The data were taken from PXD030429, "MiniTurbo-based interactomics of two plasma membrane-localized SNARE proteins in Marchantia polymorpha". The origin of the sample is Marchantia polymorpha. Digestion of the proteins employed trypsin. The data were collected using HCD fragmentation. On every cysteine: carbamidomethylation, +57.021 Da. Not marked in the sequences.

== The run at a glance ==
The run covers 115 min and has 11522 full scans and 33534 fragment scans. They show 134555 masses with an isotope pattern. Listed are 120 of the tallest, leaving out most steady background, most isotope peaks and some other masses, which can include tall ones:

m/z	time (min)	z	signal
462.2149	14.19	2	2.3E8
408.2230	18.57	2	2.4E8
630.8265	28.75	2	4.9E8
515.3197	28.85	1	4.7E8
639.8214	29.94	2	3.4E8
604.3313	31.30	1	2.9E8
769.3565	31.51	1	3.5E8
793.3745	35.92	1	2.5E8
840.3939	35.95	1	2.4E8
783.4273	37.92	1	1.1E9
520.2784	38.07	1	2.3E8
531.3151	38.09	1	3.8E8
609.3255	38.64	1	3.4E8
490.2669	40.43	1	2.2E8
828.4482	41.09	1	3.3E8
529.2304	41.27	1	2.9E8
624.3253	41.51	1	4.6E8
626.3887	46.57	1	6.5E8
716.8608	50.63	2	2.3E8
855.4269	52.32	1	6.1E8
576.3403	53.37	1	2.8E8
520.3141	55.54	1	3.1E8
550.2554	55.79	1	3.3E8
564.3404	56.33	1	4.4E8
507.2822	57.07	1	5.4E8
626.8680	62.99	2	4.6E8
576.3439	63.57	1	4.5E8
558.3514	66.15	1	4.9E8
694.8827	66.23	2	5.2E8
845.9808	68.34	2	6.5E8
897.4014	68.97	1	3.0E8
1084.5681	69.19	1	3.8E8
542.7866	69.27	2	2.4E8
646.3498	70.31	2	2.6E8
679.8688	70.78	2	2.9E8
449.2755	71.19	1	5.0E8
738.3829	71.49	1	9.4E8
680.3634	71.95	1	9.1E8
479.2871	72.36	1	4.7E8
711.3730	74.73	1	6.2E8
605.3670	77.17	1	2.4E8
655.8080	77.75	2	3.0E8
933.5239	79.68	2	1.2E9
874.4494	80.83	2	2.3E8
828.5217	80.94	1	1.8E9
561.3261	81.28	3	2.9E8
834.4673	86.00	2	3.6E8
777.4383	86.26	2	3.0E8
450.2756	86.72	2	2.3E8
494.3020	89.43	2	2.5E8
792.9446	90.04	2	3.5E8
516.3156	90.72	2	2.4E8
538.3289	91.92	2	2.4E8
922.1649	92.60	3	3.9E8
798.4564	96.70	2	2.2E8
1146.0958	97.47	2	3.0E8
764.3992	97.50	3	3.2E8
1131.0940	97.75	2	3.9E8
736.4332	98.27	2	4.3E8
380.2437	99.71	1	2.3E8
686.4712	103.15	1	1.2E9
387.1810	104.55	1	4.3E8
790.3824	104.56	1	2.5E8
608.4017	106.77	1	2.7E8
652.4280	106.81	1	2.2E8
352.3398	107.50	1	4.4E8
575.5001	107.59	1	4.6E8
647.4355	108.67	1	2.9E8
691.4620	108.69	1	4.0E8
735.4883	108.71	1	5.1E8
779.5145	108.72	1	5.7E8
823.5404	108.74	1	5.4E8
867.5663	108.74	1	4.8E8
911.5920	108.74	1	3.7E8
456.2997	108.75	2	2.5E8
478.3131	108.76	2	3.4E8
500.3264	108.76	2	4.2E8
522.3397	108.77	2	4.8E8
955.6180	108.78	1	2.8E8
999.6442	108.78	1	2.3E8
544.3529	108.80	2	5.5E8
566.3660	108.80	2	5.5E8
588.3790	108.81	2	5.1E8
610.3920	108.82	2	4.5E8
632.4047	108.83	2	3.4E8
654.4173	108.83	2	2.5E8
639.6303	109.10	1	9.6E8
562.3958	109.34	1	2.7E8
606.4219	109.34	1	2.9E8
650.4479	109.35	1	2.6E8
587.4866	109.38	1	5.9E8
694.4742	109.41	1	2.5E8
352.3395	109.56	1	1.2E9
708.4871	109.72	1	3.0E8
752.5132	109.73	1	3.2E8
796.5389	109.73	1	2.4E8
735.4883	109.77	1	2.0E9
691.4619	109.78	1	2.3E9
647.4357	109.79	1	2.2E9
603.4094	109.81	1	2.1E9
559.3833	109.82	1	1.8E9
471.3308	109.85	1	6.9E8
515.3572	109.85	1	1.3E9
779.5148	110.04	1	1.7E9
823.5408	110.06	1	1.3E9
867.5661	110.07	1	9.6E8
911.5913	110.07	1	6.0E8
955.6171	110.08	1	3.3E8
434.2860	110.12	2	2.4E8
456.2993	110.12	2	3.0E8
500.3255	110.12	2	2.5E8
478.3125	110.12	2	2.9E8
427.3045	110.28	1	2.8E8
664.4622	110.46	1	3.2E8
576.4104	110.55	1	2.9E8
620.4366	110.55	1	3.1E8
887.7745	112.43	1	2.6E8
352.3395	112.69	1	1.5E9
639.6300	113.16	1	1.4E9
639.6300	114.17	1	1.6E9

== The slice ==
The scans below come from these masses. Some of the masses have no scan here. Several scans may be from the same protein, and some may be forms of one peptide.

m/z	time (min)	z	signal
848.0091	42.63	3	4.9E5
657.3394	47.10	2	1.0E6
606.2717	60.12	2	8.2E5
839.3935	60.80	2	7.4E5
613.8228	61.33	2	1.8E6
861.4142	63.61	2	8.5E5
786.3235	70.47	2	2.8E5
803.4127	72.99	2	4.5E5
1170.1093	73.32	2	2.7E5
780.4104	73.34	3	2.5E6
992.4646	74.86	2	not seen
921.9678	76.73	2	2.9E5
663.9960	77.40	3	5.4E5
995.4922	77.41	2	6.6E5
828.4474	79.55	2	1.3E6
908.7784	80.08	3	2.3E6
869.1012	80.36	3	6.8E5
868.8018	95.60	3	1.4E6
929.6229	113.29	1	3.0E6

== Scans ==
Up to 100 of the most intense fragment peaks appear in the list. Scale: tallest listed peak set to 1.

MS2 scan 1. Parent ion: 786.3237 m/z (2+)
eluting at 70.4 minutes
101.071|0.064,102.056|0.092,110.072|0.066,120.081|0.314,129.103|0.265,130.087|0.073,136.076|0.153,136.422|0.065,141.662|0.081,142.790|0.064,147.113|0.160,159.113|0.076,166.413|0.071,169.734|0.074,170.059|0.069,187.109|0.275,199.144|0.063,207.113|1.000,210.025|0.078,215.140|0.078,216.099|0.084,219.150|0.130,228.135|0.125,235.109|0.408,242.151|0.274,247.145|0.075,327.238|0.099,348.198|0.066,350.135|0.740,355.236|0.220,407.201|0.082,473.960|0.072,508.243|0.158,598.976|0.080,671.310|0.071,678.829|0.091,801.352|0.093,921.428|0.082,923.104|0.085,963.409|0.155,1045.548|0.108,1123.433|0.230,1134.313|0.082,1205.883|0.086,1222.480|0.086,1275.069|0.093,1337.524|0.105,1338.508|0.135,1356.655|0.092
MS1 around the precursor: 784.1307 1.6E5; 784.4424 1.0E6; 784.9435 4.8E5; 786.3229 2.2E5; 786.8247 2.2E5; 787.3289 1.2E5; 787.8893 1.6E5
Marked peaks: 147.113: y1 +K | 407.201: y3 +ME | 508.243: y4 +T | 671.310: y5 +Y | 963.409: y7 +YE | 1123.433: y8 +C | 1337.524: y10 +DV | 235.109: b2 +SF | 350.135: b3 +D | 129.103: y1-H2O | 130.087: y1-NH3 | 207.113: a2 | 102.056: immonium E | 120.081: immonium F | 136.076: immonium Y
Assignment: SFDVCYEYTMEK
Reliability: 99%

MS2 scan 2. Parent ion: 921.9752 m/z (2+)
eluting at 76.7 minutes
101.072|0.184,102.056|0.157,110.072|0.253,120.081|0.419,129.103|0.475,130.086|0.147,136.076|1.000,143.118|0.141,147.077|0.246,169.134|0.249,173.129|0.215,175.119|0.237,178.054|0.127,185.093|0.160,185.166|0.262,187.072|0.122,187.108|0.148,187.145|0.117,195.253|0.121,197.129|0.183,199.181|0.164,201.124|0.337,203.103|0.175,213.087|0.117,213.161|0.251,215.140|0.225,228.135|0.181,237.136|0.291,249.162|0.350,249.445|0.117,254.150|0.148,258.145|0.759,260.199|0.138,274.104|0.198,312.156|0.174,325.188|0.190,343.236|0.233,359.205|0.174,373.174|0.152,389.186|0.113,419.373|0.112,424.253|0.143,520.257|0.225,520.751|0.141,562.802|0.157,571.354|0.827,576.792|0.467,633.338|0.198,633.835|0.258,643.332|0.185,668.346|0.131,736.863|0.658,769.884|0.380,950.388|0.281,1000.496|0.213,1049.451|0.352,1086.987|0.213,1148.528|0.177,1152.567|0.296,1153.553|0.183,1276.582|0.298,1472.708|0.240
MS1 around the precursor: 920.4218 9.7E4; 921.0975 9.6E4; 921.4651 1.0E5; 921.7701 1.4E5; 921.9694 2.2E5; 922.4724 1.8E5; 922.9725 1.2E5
Marked peaks: 950.388: y9 | 1049.451: y10 +V | 1148.528: y11 +V | 1276.582: y13 +GA | 1472.708: y15 +PV | 736.863: y15(2+) | 201.124: b2 +SL | 258.145: b3 +G | 129.103: y1-H2O | 130.086: y1-NH3 | 173.129: a2 | 228.135: int. VGA | 254.150: int. PVG | 325.188: int. PVGA | 424.253: int. PVGAV
Assignment: SLGLPVGAVVNCADNTGAK
Reliability: 90%

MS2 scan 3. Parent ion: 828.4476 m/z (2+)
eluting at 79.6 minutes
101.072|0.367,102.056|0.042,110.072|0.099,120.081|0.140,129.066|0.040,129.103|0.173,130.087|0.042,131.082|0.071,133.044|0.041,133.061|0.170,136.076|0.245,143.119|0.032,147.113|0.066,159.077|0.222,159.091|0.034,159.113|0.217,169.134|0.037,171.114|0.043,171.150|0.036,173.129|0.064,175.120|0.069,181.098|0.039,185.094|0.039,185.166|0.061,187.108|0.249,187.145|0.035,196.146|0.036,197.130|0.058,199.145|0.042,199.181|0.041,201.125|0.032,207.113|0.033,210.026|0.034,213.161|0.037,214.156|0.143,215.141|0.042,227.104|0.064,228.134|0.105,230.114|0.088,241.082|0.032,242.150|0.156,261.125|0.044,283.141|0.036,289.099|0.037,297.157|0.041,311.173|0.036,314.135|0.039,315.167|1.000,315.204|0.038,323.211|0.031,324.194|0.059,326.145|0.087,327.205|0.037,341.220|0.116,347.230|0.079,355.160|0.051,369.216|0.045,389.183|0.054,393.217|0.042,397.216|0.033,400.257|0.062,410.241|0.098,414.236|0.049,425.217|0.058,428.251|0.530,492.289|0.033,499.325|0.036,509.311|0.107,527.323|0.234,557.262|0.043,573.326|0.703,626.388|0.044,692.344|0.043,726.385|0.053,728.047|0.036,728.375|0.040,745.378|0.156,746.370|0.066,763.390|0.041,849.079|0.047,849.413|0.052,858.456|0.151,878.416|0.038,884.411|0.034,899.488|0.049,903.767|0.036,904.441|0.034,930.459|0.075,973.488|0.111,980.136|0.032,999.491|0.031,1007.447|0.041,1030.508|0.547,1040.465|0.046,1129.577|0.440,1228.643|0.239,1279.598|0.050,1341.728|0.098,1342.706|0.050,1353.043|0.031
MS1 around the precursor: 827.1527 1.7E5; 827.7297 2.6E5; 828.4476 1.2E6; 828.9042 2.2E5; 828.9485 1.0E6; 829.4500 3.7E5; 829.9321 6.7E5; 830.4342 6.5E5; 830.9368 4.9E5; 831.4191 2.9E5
Marked peaks: 147.113: y1 +K | 347.230: y3 +SL | 573.326: y5 +PE | 745.378: y7 +GD | 858.456: y8 +L | 973.488: y9 +D | 1030.508: y10 +G | 1129.577: y11 +V | 1228.643: y12 +V | 1341.728: y13 +I | 187.108: b2 +SV | 315.167: b3 +Q | 428.251: b4 +I | 527.323: b5 +V | 626.388: b6 +V | 129.103: y1-H2O | 130.087: y1-NH3 | 726.385: y14-H2O(2+) | 297.157: b3-H2O | 410.241: b4-H2O | 509.311: b5-H2O | 159.113: a2 | 400.257: a4 | 499.325: a5 | 143.119: int. LG-CO | 171.114: int. LG | 171.150: int. VV-CO | 173.129: int. SL-CO | 185.166: int. IV-CO | 199.145: int. VV | 201.125: int. SL | 213.161: int. IV | 214.156: int. QI-CO | 227.104: int. PE | 228.134: int. VQ | 242.150: int. QI | 314.135: int. PES | 341.220: int. VQI | 101.072: immonium Q | 102.056: immonium E
Assignment: SVQIVVGDLGDPESLK
Reliability: 99%

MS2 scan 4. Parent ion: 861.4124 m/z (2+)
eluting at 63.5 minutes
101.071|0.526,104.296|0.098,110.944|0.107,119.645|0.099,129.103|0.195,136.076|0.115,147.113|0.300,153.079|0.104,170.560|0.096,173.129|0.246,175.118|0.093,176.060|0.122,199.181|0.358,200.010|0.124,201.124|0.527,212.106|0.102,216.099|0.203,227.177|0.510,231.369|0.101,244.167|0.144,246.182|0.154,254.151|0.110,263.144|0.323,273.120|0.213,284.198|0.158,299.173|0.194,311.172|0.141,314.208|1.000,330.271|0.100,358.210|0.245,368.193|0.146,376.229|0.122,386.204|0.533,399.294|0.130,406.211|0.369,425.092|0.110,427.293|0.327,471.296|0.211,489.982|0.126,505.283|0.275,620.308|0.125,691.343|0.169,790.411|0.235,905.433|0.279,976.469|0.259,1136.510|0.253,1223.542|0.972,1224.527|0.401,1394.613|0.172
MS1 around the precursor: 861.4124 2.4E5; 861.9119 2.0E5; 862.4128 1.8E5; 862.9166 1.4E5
Marked peaks: 147.113: y1 +K | 246.182: y2 +V | 406.211: y3 +C | 505.283: y4 +V | 620.308: y5 +D | 691.343: y6 +A | 790.411: y7 +V | 905.433: y8 +D | 976.469: y9 +A | 1136.510: y10 +C | 1223.542: y11 +S | 201.124: b2 +IS | 386.204: b4 +QG | 129.103: y1-H2O | 311.172: b3-H2O | 368.193: b4-H2O | 173.129: a2 | 358.210: a4 | 216.099: int. SQ | 273.120: int. SQG | 299.173: int. QGI | 101.071: immonium Q
Assignment: ISQGISCADVADVCVK
Reliability: 99%

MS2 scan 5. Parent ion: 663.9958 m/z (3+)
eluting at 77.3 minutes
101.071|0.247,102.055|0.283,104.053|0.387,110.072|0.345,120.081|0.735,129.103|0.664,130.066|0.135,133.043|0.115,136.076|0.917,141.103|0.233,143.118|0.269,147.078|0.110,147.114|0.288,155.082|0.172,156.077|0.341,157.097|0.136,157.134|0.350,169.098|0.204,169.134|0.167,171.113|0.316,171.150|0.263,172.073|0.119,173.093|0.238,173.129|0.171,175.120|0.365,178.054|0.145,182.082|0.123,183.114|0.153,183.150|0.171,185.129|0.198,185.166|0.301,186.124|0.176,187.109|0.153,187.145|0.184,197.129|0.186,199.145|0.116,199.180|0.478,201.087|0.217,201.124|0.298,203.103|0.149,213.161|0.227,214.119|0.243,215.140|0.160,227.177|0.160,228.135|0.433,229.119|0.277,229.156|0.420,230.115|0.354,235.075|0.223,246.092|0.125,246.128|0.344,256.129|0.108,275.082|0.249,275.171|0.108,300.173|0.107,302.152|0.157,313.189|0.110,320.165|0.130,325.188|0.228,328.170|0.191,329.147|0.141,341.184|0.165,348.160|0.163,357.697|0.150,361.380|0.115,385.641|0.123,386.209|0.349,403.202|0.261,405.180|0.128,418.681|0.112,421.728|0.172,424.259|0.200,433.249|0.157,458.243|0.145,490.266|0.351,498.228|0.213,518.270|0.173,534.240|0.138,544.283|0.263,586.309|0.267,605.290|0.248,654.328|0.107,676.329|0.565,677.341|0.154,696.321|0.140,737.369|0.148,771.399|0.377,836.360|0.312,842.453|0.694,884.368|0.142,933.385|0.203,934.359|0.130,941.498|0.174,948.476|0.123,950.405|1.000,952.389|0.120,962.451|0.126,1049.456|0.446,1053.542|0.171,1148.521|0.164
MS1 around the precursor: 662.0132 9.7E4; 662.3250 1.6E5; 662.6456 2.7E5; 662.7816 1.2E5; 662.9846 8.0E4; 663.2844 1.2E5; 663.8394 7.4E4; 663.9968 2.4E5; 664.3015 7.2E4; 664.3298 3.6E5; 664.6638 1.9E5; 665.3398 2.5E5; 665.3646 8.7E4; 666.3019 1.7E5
Against scan 2, the neutral mass is about 147.03 Da heavier. The peaks in common include scan 2's y9, y10 and y11. Shifted by that mass: that scan's b2 to 348.160 (b3 here), b3 to 405.180 (b4 here).
Marked peaks: 147.114: y1 +K | 275.171: y3 +GA | 490.266: y5 +NT | 605.290: y6 +D | 676.329: y7 +A | 836.360: y8 +C | 418.681: y8(2+) | 950.405: y9 +N | 1049.456: y10 +V | 1148.521: y11 +V | 235.075: b2 +M[+15.9949]S | 348.160: b3 +L | 405.180: b4 +G | 518.270: b5 +L | 771.399: b8 +PVG | 842.453: b9 +A | 941.498: b10 +V | 129.103: y1-H2O | 201.124: y2-NH3 | 933.385: y9-NH3 | 341.184: b4-CH4SO | 320.165: a3 | 228.135: int. VGA | 230.115: int. TGA | 313.189: int. VVN | 325.188: int. PVGA | 424.259: int. PVGAV | 104.053: immonium M | 133.043: immonium C(cam)
Assignment: M[+15.9949]SLGLPVGAVVNCADNTGAK
Reliability: 99%

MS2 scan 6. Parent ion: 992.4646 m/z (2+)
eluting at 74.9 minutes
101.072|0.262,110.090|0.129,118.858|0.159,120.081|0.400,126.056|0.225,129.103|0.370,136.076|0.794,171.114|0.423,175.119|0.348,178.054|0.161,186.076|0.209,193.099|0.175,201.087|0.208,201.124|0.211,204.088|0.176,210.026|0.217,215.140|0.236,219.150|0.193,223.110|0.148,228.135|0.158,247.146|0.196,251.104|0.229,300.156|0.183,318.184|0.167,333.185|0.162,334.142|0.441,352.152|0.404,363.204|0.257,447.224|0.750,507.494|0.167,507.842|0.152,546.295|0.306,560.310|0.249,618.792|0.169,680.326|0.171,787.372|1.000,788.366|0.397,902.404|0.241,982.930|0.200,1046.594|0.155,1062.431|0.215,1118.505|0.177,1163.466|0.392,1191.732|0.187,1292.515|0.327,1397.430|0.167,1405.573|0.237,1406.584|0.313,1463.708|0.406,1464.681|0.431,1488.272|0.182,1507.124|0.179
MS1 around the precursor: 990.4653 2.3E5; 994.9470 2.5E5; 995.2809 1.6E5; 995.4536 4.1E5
Marked peaks: 175.119: y1 +R | 333.185: y3 +SA | 447.224: y4 +N | 787.372: y7 +PEN | 902.404: y8 +D | 1062.431: y9 +C | 1163.466: y10 +T | 1292.515: y11 +E | 251.104: b2 +SY | 352.152: b3 +T | 334.142: b3-H2O | 560.310: b5-H2O | 223.110: a2 | 136.076: immonium Y
Assignment: SYTLLLETCDPENNSAR with an M+1 precursor
Reliability: 99%

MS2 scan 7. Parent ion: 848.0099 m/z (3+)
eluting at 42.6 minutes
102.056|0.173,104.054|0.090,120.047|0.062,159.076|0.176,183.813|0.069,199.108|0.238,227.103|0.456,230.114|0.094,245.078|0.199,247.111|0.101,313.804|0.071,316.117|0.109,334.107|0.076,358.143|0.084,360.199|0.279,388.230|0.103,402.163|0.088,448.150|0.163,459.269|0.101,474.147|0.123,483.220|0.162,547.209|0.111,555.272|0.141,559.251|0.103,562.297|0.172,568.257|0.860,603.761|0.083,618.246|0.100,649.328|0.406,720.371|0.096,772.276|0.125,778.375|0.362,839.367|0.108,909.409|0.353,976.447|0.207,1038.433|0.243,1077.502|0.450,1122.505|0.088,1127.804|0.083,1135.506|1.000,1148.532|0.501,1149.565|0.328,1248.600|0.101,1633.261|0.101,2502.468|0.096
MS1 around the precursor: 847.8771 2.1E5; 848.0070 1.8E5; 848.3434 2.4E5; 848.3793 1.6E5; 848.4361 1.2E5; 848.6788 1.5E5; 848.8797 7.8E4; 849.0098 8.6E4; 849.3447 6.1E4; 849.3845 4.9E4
Marked peaks: 388.230: y4 | 562.297: y6 +SS | 649.328: y7 +S | 778.375: y8 +E | 909.409: y9 +M | 1135.506: y11 +PE | 568.257: y11(2+) | 159.076: b2 +SA | 230.114: b3 +A | 402.163: b5 +GD | 559.251: y11-H2O(2+) | 772.276: b9-H2O | 199.108: int. PE-CO | 227.103: int. PE | 245.078: int. DE | 316.117: int. ADE | 358.143: int. PEM | 102.056: immonium E | 104.054: immonium M
Assignment: SAAGDDDASSSGADEAPEMESSSGGVR
Reliability: 90%

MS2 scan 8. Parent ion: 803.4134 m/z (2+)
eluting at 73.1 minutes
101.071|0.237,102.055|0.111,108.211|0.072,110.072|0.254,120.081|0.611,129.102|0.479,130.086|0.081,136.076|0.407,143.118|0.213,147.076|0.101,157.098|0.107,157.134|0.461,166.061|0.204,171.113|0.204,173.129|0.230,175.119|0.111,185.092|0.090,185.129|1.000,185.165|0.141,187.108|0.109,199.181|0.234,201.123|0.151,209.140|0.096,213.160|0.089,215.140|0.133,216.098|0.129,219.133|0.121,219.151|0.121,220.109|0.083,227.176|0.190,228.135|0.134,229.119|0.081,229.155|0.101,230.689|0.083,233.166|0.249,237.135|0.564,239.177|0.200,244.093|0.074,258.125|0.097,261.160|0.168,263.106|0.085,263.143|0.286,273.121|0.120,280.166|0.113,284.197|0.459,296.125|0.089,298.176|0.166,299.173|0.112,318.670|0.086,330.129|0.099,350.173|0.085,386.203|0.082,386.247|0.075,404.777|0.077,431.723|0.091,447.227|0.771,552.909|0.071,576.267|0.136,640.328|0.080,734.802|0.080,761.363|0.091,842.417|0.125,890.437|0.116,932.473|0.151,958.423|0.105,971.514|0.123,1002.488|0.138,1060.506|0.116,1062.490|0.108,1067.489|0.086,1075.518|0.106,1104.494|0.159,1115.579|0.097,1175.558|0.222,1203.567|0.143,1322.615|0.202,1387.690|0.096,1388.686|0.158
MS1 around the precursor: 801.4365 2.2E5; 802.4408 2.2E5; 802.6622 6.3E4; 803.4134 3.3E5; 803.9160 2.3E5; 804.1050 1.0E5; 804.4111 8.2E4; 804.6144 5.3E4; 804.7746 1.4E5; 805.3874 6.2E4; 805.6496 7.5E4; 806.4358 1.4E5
Marked peaks: 219.133: y2 +IS | 932.473: y9 | 1175.558: y11 +DQ | 1322.615: y12 +F | 185.129: b2 +AL | 284.197: b3 +V | 1002.488: b9 | 1115.579: b10 +I | 1387.690: b13 +SQG | 201.123: y2-H2O | 386.203: y4-H2O | 157.134: a2 | 299.173: int. QGI | 101.071: immonium Q | 120.081: immonium F | 1388.686: b13 M+1
Assignment: ALVFDQGDRISQGIS
Reliability: 99%

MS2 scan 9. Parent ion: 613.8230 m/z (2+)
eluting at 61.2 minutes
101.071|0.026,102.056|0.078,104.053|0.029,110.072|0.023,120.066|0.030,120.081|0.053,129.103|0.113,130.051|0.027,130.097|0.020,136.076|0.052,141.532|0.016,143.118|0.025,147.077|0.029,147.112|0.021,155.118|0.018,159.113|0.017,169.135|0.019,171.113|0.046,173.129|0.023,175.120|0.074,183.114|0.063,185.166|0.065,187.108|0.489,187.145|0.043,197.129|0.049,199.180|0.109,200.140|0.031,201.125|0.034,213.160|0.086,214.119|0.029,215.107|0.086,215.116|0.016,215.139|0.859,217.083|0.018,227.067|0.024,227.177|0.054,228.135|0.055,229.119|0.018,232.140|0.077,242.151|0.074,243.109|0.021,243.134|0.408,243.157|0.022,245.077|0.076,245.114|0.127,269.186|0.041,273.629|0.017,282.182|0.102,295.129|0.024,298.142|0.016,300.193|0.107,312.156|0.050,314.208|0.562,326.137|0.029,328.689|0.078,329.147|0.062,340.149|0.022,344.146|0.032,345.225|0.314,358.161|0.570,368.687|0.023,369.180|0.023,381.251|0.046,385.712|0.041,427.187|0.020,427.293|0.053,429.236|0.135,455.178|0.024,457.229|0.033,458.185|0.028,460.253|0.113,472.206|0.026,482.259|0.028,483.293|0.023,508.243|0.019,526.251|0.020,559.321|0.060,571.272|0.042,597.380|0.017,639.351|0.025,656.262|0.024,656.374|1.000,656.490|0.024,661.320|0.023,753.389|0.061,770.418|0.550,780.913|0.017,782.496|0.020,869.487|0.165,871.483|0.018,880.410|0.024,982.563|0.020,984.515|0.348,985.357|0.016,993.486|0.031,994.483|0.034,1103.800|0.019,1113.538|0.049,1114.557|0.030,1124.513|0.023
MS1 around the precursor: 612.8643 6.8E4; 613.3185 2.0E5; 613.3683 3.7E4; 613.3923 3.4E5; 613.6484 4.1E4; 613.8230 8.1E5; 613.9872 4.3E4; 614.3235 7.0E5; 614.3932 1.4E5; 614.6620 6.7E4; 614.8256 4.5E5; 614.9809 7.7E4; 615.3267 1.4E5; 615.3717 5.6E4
Marked peaks: 175.120: y1 +R | 232.140: y2 +G | 345.225: y3 +L | 460.253: y4 +D | 559.321: y5 +V | 656.374: y6 +P | 328.689: y6(2+) | 770.418: y7 +N | 385.712: y7(2+) | 869.487: y8 +V | 984.515: y9 +D | 243.134: b2 +LE | 358.161: b3 +D | 457.229: b4 +V | 571.272: b5 +N | 215.116: y2-NH3 | 639.351: y6-NH3 | 753.389: y7-NH3 | 340.149: b3-H2O | 215.139: a2 | 429.236: a4 | 143.118: int. LG-CO | 169.135: int. PV-CO | 171.113: int. LG | 197.129: int. PV | 201.125: int. DL-CO | 214.119: int. VN | 217.083: int. ED-CO | 227.067: int. ED-H2O | 229.119: int. DL | 245.077: int. ED | 312.156: int. PVD | 326.137: int. EDV-H2O | 329.147: int. DVN | 344.146: int. EDV | 458.185: int. EDVN | 482.259: int. PVDLG | 102.056: immonium E
Assignment: LEDVNPVDLGR
Reliability: 99%

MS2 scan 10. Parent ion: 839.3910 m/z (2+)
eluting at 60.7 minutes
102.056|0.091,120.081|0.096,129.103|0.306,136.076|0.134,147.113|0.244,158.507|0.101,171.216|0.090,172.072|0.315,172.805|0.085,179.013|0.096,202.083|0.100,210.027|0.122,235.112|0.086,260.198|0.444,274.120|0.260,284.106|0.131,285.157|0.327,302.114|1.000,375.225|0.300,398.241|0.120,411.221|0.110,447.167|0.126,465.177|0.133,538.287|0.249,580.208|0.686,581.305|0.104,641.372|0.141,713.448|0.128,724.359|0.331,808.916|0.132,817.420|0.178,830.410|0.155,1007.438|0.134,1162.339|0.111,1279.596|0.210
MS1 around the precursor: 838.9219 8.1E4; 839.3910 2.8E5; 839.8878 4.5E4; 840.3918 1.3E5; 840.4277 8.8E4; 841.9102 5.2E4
Marked peaks: no assignments
Assignment: unassigned

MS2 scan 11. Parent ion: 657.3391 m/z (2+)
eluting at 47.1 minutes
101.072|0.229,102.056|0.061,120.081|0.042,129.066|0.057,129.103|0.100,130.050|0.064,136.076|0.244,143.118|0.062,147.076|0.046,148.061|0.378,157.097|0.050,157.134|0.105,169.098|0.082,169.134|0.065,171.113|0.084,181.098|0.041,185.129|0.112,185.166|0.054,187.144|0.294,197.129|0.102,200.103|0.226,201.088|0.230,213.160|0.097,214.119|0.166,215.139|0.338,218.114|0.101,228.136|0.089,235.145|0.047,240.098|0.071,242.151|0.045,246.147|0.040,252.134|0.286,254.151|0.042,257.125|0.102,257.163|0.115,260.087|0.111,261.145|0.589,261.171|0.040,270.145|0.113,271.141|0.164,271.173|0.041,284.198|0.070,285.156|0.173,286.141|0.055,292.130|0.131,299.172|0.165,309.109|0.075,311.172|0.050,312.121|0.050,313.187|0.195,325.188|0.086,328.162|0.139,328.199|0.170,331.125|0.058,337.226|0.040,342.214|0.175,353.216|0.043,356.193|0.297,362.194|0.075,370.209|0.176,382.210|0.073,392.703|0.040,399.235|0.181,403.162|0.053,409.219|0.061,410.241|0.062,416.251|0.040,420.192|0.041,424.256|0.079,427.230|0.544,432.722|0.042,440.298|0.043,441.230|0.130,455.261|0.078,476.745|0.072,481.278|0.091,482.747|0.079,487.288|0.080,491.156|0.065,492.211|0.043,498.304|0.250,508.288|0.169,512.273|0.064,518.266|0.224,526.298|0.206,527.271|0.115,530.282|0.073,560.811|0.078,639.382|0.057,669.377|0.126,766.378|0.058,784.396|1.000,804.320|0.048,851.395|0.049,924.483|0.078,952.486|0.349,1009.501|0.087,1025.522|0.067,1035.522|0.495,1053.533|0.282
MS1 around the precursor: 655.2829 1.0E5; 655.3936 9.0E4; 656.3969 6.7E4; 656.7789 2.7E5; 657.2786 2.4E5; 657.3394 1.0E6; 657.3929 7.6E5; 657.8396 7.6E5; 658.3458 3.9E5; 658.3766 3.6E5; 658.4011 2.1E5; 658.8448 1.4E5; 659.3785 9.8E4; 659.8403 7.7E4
Marked peaks: 148.061: y1 +E | 261.145: y2 +L | 362.194: y3 +T | 530.282: y5 +PA | 185.129: b2 +AL | 284.198: b3 +V | 440.298: b4 +R | 669.377: b6 +ND | 784.396: b7 +D | 392.703: b7(2+) | 441.230: b8(2+) +P | 952.486: b9 +A | 476.745: b9(2+) | 1053.533: b10 +T | 527.271: b10(2+) | 130.050: y1-H2O | 512.273: y5-H2O | 766.378: b7-H2O | 1035.522: b10-H2O | 518.266: b10-H2O(2+) | 157.134: a2 | 252.134: int. PAT-H2O | 270.145: int. PAT | 102.056: immonium E
Assignment: ALVRNDDPATLE
Reliability: 99%

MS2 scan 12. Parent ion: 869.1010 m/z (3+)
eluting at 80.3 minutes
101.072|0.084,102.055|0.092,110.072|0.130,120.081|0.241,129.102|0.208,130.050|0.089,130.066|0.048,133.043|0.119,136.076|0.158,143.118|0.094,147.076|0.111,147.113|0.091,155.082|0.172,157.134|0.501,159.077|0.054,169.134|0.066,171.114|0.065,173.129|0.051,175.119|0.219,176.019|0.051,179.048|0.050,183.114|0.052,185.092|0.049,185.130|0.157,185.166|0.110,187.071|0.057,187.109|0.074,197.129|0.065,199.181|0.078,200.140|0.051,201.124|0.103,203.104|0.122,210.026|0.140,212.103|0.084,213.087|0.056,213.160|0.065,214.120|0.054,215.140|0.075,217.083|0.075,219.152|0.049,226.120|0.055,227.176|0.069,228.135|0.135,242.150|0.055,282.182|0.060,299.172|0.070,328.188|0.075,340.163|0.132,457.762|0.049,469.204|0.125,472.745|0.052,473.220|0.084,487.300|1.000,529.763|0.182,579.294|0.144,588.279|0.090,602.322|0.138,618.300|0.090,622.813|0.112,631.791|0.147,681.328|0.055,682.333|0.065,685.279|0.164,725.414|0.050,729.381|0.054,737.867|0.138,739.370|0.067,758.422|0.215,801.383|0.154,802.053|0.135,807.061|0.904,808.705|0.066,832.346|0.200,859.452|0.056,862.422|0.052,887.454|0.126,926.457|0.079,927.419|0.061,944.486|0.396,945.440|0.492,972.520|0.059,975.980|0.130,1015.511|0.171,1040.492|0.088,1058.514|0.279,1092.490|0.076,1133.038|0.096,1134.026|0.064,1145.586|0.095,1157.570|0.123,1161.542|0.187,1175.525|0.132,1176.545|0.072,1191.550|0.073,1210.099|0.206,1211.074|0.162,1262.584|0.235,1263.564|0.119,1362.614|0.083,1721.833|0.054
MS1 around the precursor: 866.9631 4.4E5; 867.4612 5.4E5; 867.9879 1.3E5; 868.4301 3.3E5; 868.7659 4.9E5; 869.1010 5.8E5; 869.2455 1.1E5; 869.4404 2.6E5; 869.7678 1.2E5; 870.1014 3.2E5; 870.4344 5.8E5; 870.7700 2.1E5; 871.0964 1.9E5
Marked peaks: 175.119: y1 +R | 487.300: y4 +PSK | 602.322: y5 +D | 758.422: y7 +GV | 887.454: y8 +E | 944.486: y9 +G | 472.745: y9(2+) | 1015.511: y10 +A | 1175.525: y11 +C | 588.279: y11(2+) | 1262.584: y12 +S | 631.791: y12(2+) | 681.328: y13(2+) +V | 737.867: y14(2+) +L | 975.980: y18(2+) | 1040.492: y19(2+) +E | 1133.038: y21(2+) +GQ | 1161.542: y22(2+) +G | 1210.099: y23(2+) +P | 807.061: y23(3+) | 185.130: b2 +AL | 282.182: b3 +P | 926.457: y9-H2O | 157.134: a2 | 862.422: precursor-H2O(3+) | 212.103: int. PGG | 340.163: int. PGGQ | 469.204: int. PGGQE | 101.072: immonium Q | 102.055: immonium E | 120.081: immonium F | 133.043: immonium C(cam)
Assignment: ALPGGQETDFILVSCAGEGVDPSKR with an M+2 precursor
Reliability: 99%

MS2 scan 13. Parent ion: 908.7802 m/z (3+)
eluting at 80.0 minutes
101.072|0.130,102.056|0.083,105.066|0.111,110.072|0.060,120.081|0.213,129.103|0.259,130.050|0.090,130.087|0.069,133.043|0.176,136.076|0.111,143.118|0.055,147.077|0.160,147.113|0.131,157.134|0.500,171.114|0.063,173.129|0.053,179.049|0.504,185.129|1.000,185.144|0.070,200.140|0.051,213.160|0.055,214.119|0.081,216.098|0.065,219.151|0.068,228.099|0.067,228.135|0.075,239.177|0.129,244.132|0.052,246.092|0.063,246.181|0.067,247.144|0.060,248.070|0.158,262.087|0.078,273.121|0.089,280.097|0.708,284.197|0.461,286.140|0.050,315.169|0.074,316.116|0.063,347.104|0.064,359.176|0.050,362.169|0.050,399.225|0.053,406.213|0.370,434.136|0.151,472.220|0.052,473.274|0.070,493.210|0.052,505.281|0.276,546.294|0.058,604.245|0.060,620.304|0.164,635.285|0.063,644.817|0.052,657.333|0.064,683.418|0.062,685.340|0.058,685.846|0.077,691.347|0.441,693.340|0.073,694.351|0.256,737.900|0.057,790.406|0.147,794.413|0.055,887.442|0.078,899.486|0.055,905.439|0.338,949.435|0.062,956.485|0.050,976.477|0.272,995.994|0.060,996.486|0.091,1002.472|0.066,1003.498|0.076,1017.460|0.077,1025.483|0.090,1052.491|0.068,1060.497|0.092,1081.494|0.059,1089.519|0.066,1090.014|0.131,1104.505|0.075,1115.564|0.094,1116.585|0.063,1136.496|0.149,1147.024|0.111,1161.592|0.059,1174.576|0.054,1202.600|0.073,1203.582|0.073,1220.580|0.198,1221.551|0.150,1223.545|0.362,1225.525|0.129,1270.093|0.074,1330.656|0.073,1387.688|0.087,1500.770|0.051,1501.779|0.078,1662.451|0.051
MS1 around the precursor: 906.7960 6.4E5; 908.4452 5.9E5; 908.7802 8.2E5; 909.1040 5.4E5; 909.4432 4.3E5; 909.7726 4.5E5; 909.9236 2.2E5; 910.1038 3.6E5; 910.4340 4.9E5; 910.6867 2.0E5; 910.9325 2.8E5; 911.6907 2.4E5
Marked peaks: 147.113: y1 +K | 246.181: y2 +V | 406.213: y3 +C | 505.281: y4 +V | 620.304: y5 +D | 691.347: y6 +A | 790.406: y7 +V | 905.439: y8 +D | 976.477: y9 +A | 1136.496: y10 +C | 1223.545: y11 +S | 1025.483: y19(2+) | 1089.519: y20(2+) +Q | 1147.024: y21(2+) +D | 1220.580: y22(2+) +F | 1270.093: y23(2+) +V | 185.129: b2 +AL | 284.197: b3 +V | 546.294: b5 +FD | 1115.564: b10 | 1202.600: b11 +S | 1330.656: b12 +Q | 1387.688: b13 +G | 694.351: b13(2+) | 1500.770: b14 +I | 794.413: b15(2+) +S | 1052.491: b20(2+) | 129.103: y1-H2O | 130.087: y1-NH3 | 887.442: y8-H2O | 657.333: b6-NH3 | 685.340: b13-H2O(2+) | 685.846: b13-NH3(2+) | 157.134: a2 | 143.118: int. GI-CO | 171.114: int. GI | 213.160: int. LV | 216.098: int. SQ | 219.151: int. VF-CO | 247.144: int. VF | 248.070: int. SC | 273.121: int. SQG | 286.140: int. ADV | 347.104: int. CAD | 359.176: int. VCV | 362.169: int. VFD | 434.136: int. SCAD | 101.072: immonium Q | 120.081: immonium F | 133.043: immonium C(cam) | 1090.014: y20(2+) M+1 | 1501.779: b14 M+1
Assignment: ALVFDQGDRISQGISCADVADVCVK with an M+1 precursor
Reliability: 99%

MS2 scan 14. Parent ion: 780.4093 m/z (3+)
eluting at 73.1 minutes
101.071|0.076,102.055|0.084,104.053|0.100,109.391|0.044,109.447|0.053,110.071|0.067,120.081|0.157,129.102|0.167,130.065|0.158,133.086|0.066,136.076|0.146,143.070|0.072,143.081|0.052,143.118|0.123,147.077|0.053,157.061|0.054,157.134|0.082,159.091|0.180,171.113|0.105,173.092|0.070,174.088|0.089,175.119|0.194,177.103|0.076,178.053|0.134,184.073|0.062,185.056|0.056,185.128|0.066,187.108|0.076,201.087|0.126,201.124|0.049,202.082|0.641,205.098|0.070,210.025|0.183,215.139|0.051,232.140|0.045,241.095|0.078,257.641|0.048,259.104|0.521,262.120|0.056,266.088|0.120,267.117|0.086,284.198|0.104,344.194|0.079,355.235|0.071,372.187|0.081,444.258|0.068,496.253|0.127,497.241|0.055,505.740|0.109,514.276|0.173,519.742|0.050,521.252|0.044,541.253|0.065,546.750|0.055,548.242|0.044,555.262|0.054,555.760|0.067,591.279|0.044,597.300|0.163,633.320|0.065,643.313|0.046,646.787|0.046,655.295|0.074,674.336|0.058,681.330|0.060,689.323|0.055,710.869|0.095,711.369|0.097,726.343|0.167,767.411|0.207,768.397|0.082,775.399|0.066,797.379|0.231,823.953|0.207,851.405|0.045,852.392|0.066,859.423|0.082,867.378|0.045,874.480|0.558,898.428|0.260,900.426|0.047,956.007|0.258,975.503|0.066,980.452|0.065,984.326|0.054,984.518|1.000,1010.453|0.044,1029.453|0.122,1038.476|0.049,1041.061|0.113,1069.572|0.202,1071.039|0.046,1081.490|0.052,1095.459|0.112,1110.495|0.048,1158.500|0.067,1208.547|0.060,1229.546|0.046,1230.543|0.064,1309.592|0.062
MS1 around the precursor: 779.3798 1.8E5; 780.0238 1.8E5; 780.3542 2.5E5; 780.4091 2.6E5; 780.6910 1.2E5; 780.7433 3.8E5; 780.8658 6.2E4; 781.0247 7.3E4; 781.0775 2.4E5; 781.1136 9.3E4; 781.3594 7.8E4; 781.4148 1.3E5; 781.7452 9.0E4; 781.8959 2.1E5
Marked peaks: 175.119: y1 +R | 514.276: y5 | 257.641: y5(2+) | 643.313: y6 +E | 900.426: y8 +QE | 710.869: y13(2+) | 767.411: y14(2+) +I | 823.953: y15(2+) +I | 874.480: y16(2+) +T | 956.007: y17(2+) +Y | 984.518: y18(2+) +G | 1041.061: y19(2+) +L | 1069.572: y20(2+) +G | 202.082: b2 +NS | 259.104: b3 +G | 372.187: b4 +L | 184.073: b2-H2O | 185.056: b2-NH3 | 241.095: b3-H2O | 174.088: a2 | 344.194: a4 | 143.118: int. GL-CO | 171.113: int. GL | 215.139: int. TI | 101.071: immonium Q | 102.055: immonium E | 136.076: immonium Y | 711.369: y13(2+) M+1
Assignment: NSGLGYTIIRPGPLQEEPGGQR
Reliability: 99%

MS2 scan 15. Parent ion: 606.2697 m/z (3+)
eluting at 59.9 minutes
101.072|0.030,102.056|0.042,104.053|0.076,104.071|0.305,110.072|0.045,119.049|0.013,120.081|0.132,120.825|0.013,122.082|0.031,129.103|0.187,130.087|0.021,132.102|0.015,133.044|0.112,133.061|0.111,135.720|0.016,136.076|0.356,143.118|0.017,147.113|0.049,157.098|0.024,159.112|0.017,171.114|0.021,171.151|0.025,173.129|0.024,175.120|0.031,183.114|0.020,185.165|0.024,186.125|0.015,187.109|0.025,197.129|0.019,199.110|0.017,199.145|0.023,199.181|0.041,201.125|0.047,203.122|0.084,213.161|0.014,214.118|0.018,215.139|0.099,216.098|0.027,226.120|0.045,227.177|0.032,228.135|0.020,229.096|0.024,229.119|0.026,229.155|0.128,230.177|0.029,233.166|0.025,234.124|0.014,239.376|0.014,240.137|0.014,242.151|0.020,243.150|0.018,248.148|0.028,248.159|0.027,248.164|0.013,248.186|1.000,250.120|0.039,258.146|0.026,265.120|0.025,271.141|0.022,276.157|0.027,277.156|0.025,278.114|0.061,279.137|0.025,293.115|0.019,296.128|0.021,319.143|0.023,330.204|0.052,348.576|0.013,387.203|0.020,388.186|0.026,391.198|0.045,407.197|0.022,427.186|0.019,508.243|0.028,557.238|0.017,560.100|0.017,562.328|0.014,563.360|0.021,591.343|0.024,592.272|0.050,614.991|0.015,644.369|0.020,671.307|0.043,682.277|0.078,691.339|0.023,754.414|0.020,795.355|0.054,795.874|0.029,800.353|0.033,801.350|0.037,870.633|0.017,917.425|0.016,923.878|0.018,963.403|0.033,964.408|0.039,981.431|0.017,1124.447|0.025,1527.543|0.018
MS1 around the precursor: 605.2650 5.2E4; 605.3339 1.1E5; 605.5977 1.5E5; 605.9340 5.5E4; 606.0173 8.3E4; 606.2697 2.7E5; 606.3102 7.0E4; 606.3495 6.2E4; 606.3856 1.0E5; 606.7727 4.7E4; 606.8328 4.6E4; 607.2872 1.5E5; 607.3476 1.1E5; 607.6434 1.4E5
Marked peaks: 147.113: y1 +K | 276.157: y2 +E | 407.197: y3 +M | 508.243: y4 +T | 671.307: y5 +Y | 800.353: y6 +E | 963.403: y7 +Y | 243.150: b2 +NK | 592.272: b5 +SFD | 691.339: b6 +V | 129.103: y1-H2O | 130.087: y1-NH3 | 258.146: y2-H2O | 226.120: b2-NH3 | 102.056: immonium E | 104.053: immonium M | 120.081: immonium F | 133.044: immonium C(cam) | 136.076: immonium Y | 801.350: y6 M+1 | 964.408: y7 M+1
Assignment: NKSFDVCYEYTMEK with an M+3 precursor
Reliability: 99%

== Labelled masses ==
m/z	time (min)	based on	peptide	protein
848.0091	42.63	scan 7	SAAGDDDASSSGADEAPEMESSSGGVR	NAD(P)-binding domain-containing protein (A0AAF6AXH3)
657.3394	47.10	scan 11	ALVRNDDPATLE	NAD(P)-binding domain-containing protein (A0AAF6AXH3)
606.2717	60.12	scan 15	NKSFDVCYEYTMEK with an M+3 precursor	NAD(P)-binding domain-containing protein (A0AAF6AXH3)
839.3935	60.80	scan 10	unlabelled	-
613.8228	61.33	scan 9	LEDVNPVDLGR	NAD(P)-binding domain-containing protein (A0AAF6AXH3)
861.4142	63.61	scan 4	ISQGISCADVADVCVK	NAD(P)-binding domain-containing protein (A0AAF6AXH3)
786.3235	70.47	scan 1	SFDVCYEYTMEK	NAD(P)-binding domain-containing protein (A0AAF6AXH3)
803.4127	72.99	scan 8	ALVFDQGDRISQGIS	NAD(P)-binding domain-containing protein (A0AAF6AXH3)
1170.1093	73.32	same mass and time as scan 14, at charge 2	NSGLGYTIIRPGPLQEEPGGQR	NAD(P)-binding domain-containing protein (A0AAF6AXH3)
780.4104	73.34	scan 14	NSGLGYTIIRPGPLQEEPGGQR	NAD(P)-binding domain-containing protein (A0AAF6AXH3)
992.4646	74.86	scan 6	SYTLLLETCDPENNSAR with an M+1 precursor	NAD(P)-binding domain-containing protein (A0AAF6AXH3)
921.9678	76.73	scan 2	SLGLPVGAVVNCADNTGAK	60S ribosomal protein L23 (A0A176WLT4)
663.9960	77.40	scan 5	M[+15.9949]SLGLPVGAVVNCADNTGAK	60S ribosomal protein L23 (A0A176WLT4)
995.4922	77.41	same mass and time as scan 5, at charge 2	M[+15.9949]SLGLPVGAVVNCADNTGAK	60S ribosomal protein L23 (A0A176WLT4)
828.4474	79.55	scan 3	SVQIVVGDLGDPESLK	NAD(P)-binding domain-containing protein (A0AAF6AXH3)
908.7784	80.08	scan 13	ALVFDQGDRISQGISCADVADVCVK with an M+1 precursor	NAD(P)-binding domain-containing protein (A0AAF6AXH3)
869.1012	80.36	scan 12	ALPGGQETDFILVSCAGEGVDPSKR with an M+2 precursor	NAD(P)-binding domain-containing protein (A0AAF6AXH3)
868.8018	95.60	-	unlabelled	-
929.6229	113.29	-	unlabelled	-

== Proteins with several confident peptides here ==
- Scans 1, 3, 4, 6, 7, 8, 9, 11, 12, 13, 14 and 15: 12 peptides of NAD(P)-binding domain-containing protein (Mp_3g04800, A0AAF6AXH3). These scans cover residues 85-111, 193-203, 301-312, 317-332, 479-495, 572-596, 612-658 and 667-680 of its 710 residues.
- Scans 2 and 5: 2 peptides of 60S ribosomal protein L23 (AXG93_2891s1450, A0A176WLT4). These scans cover residues 72-91 of its 196 residues.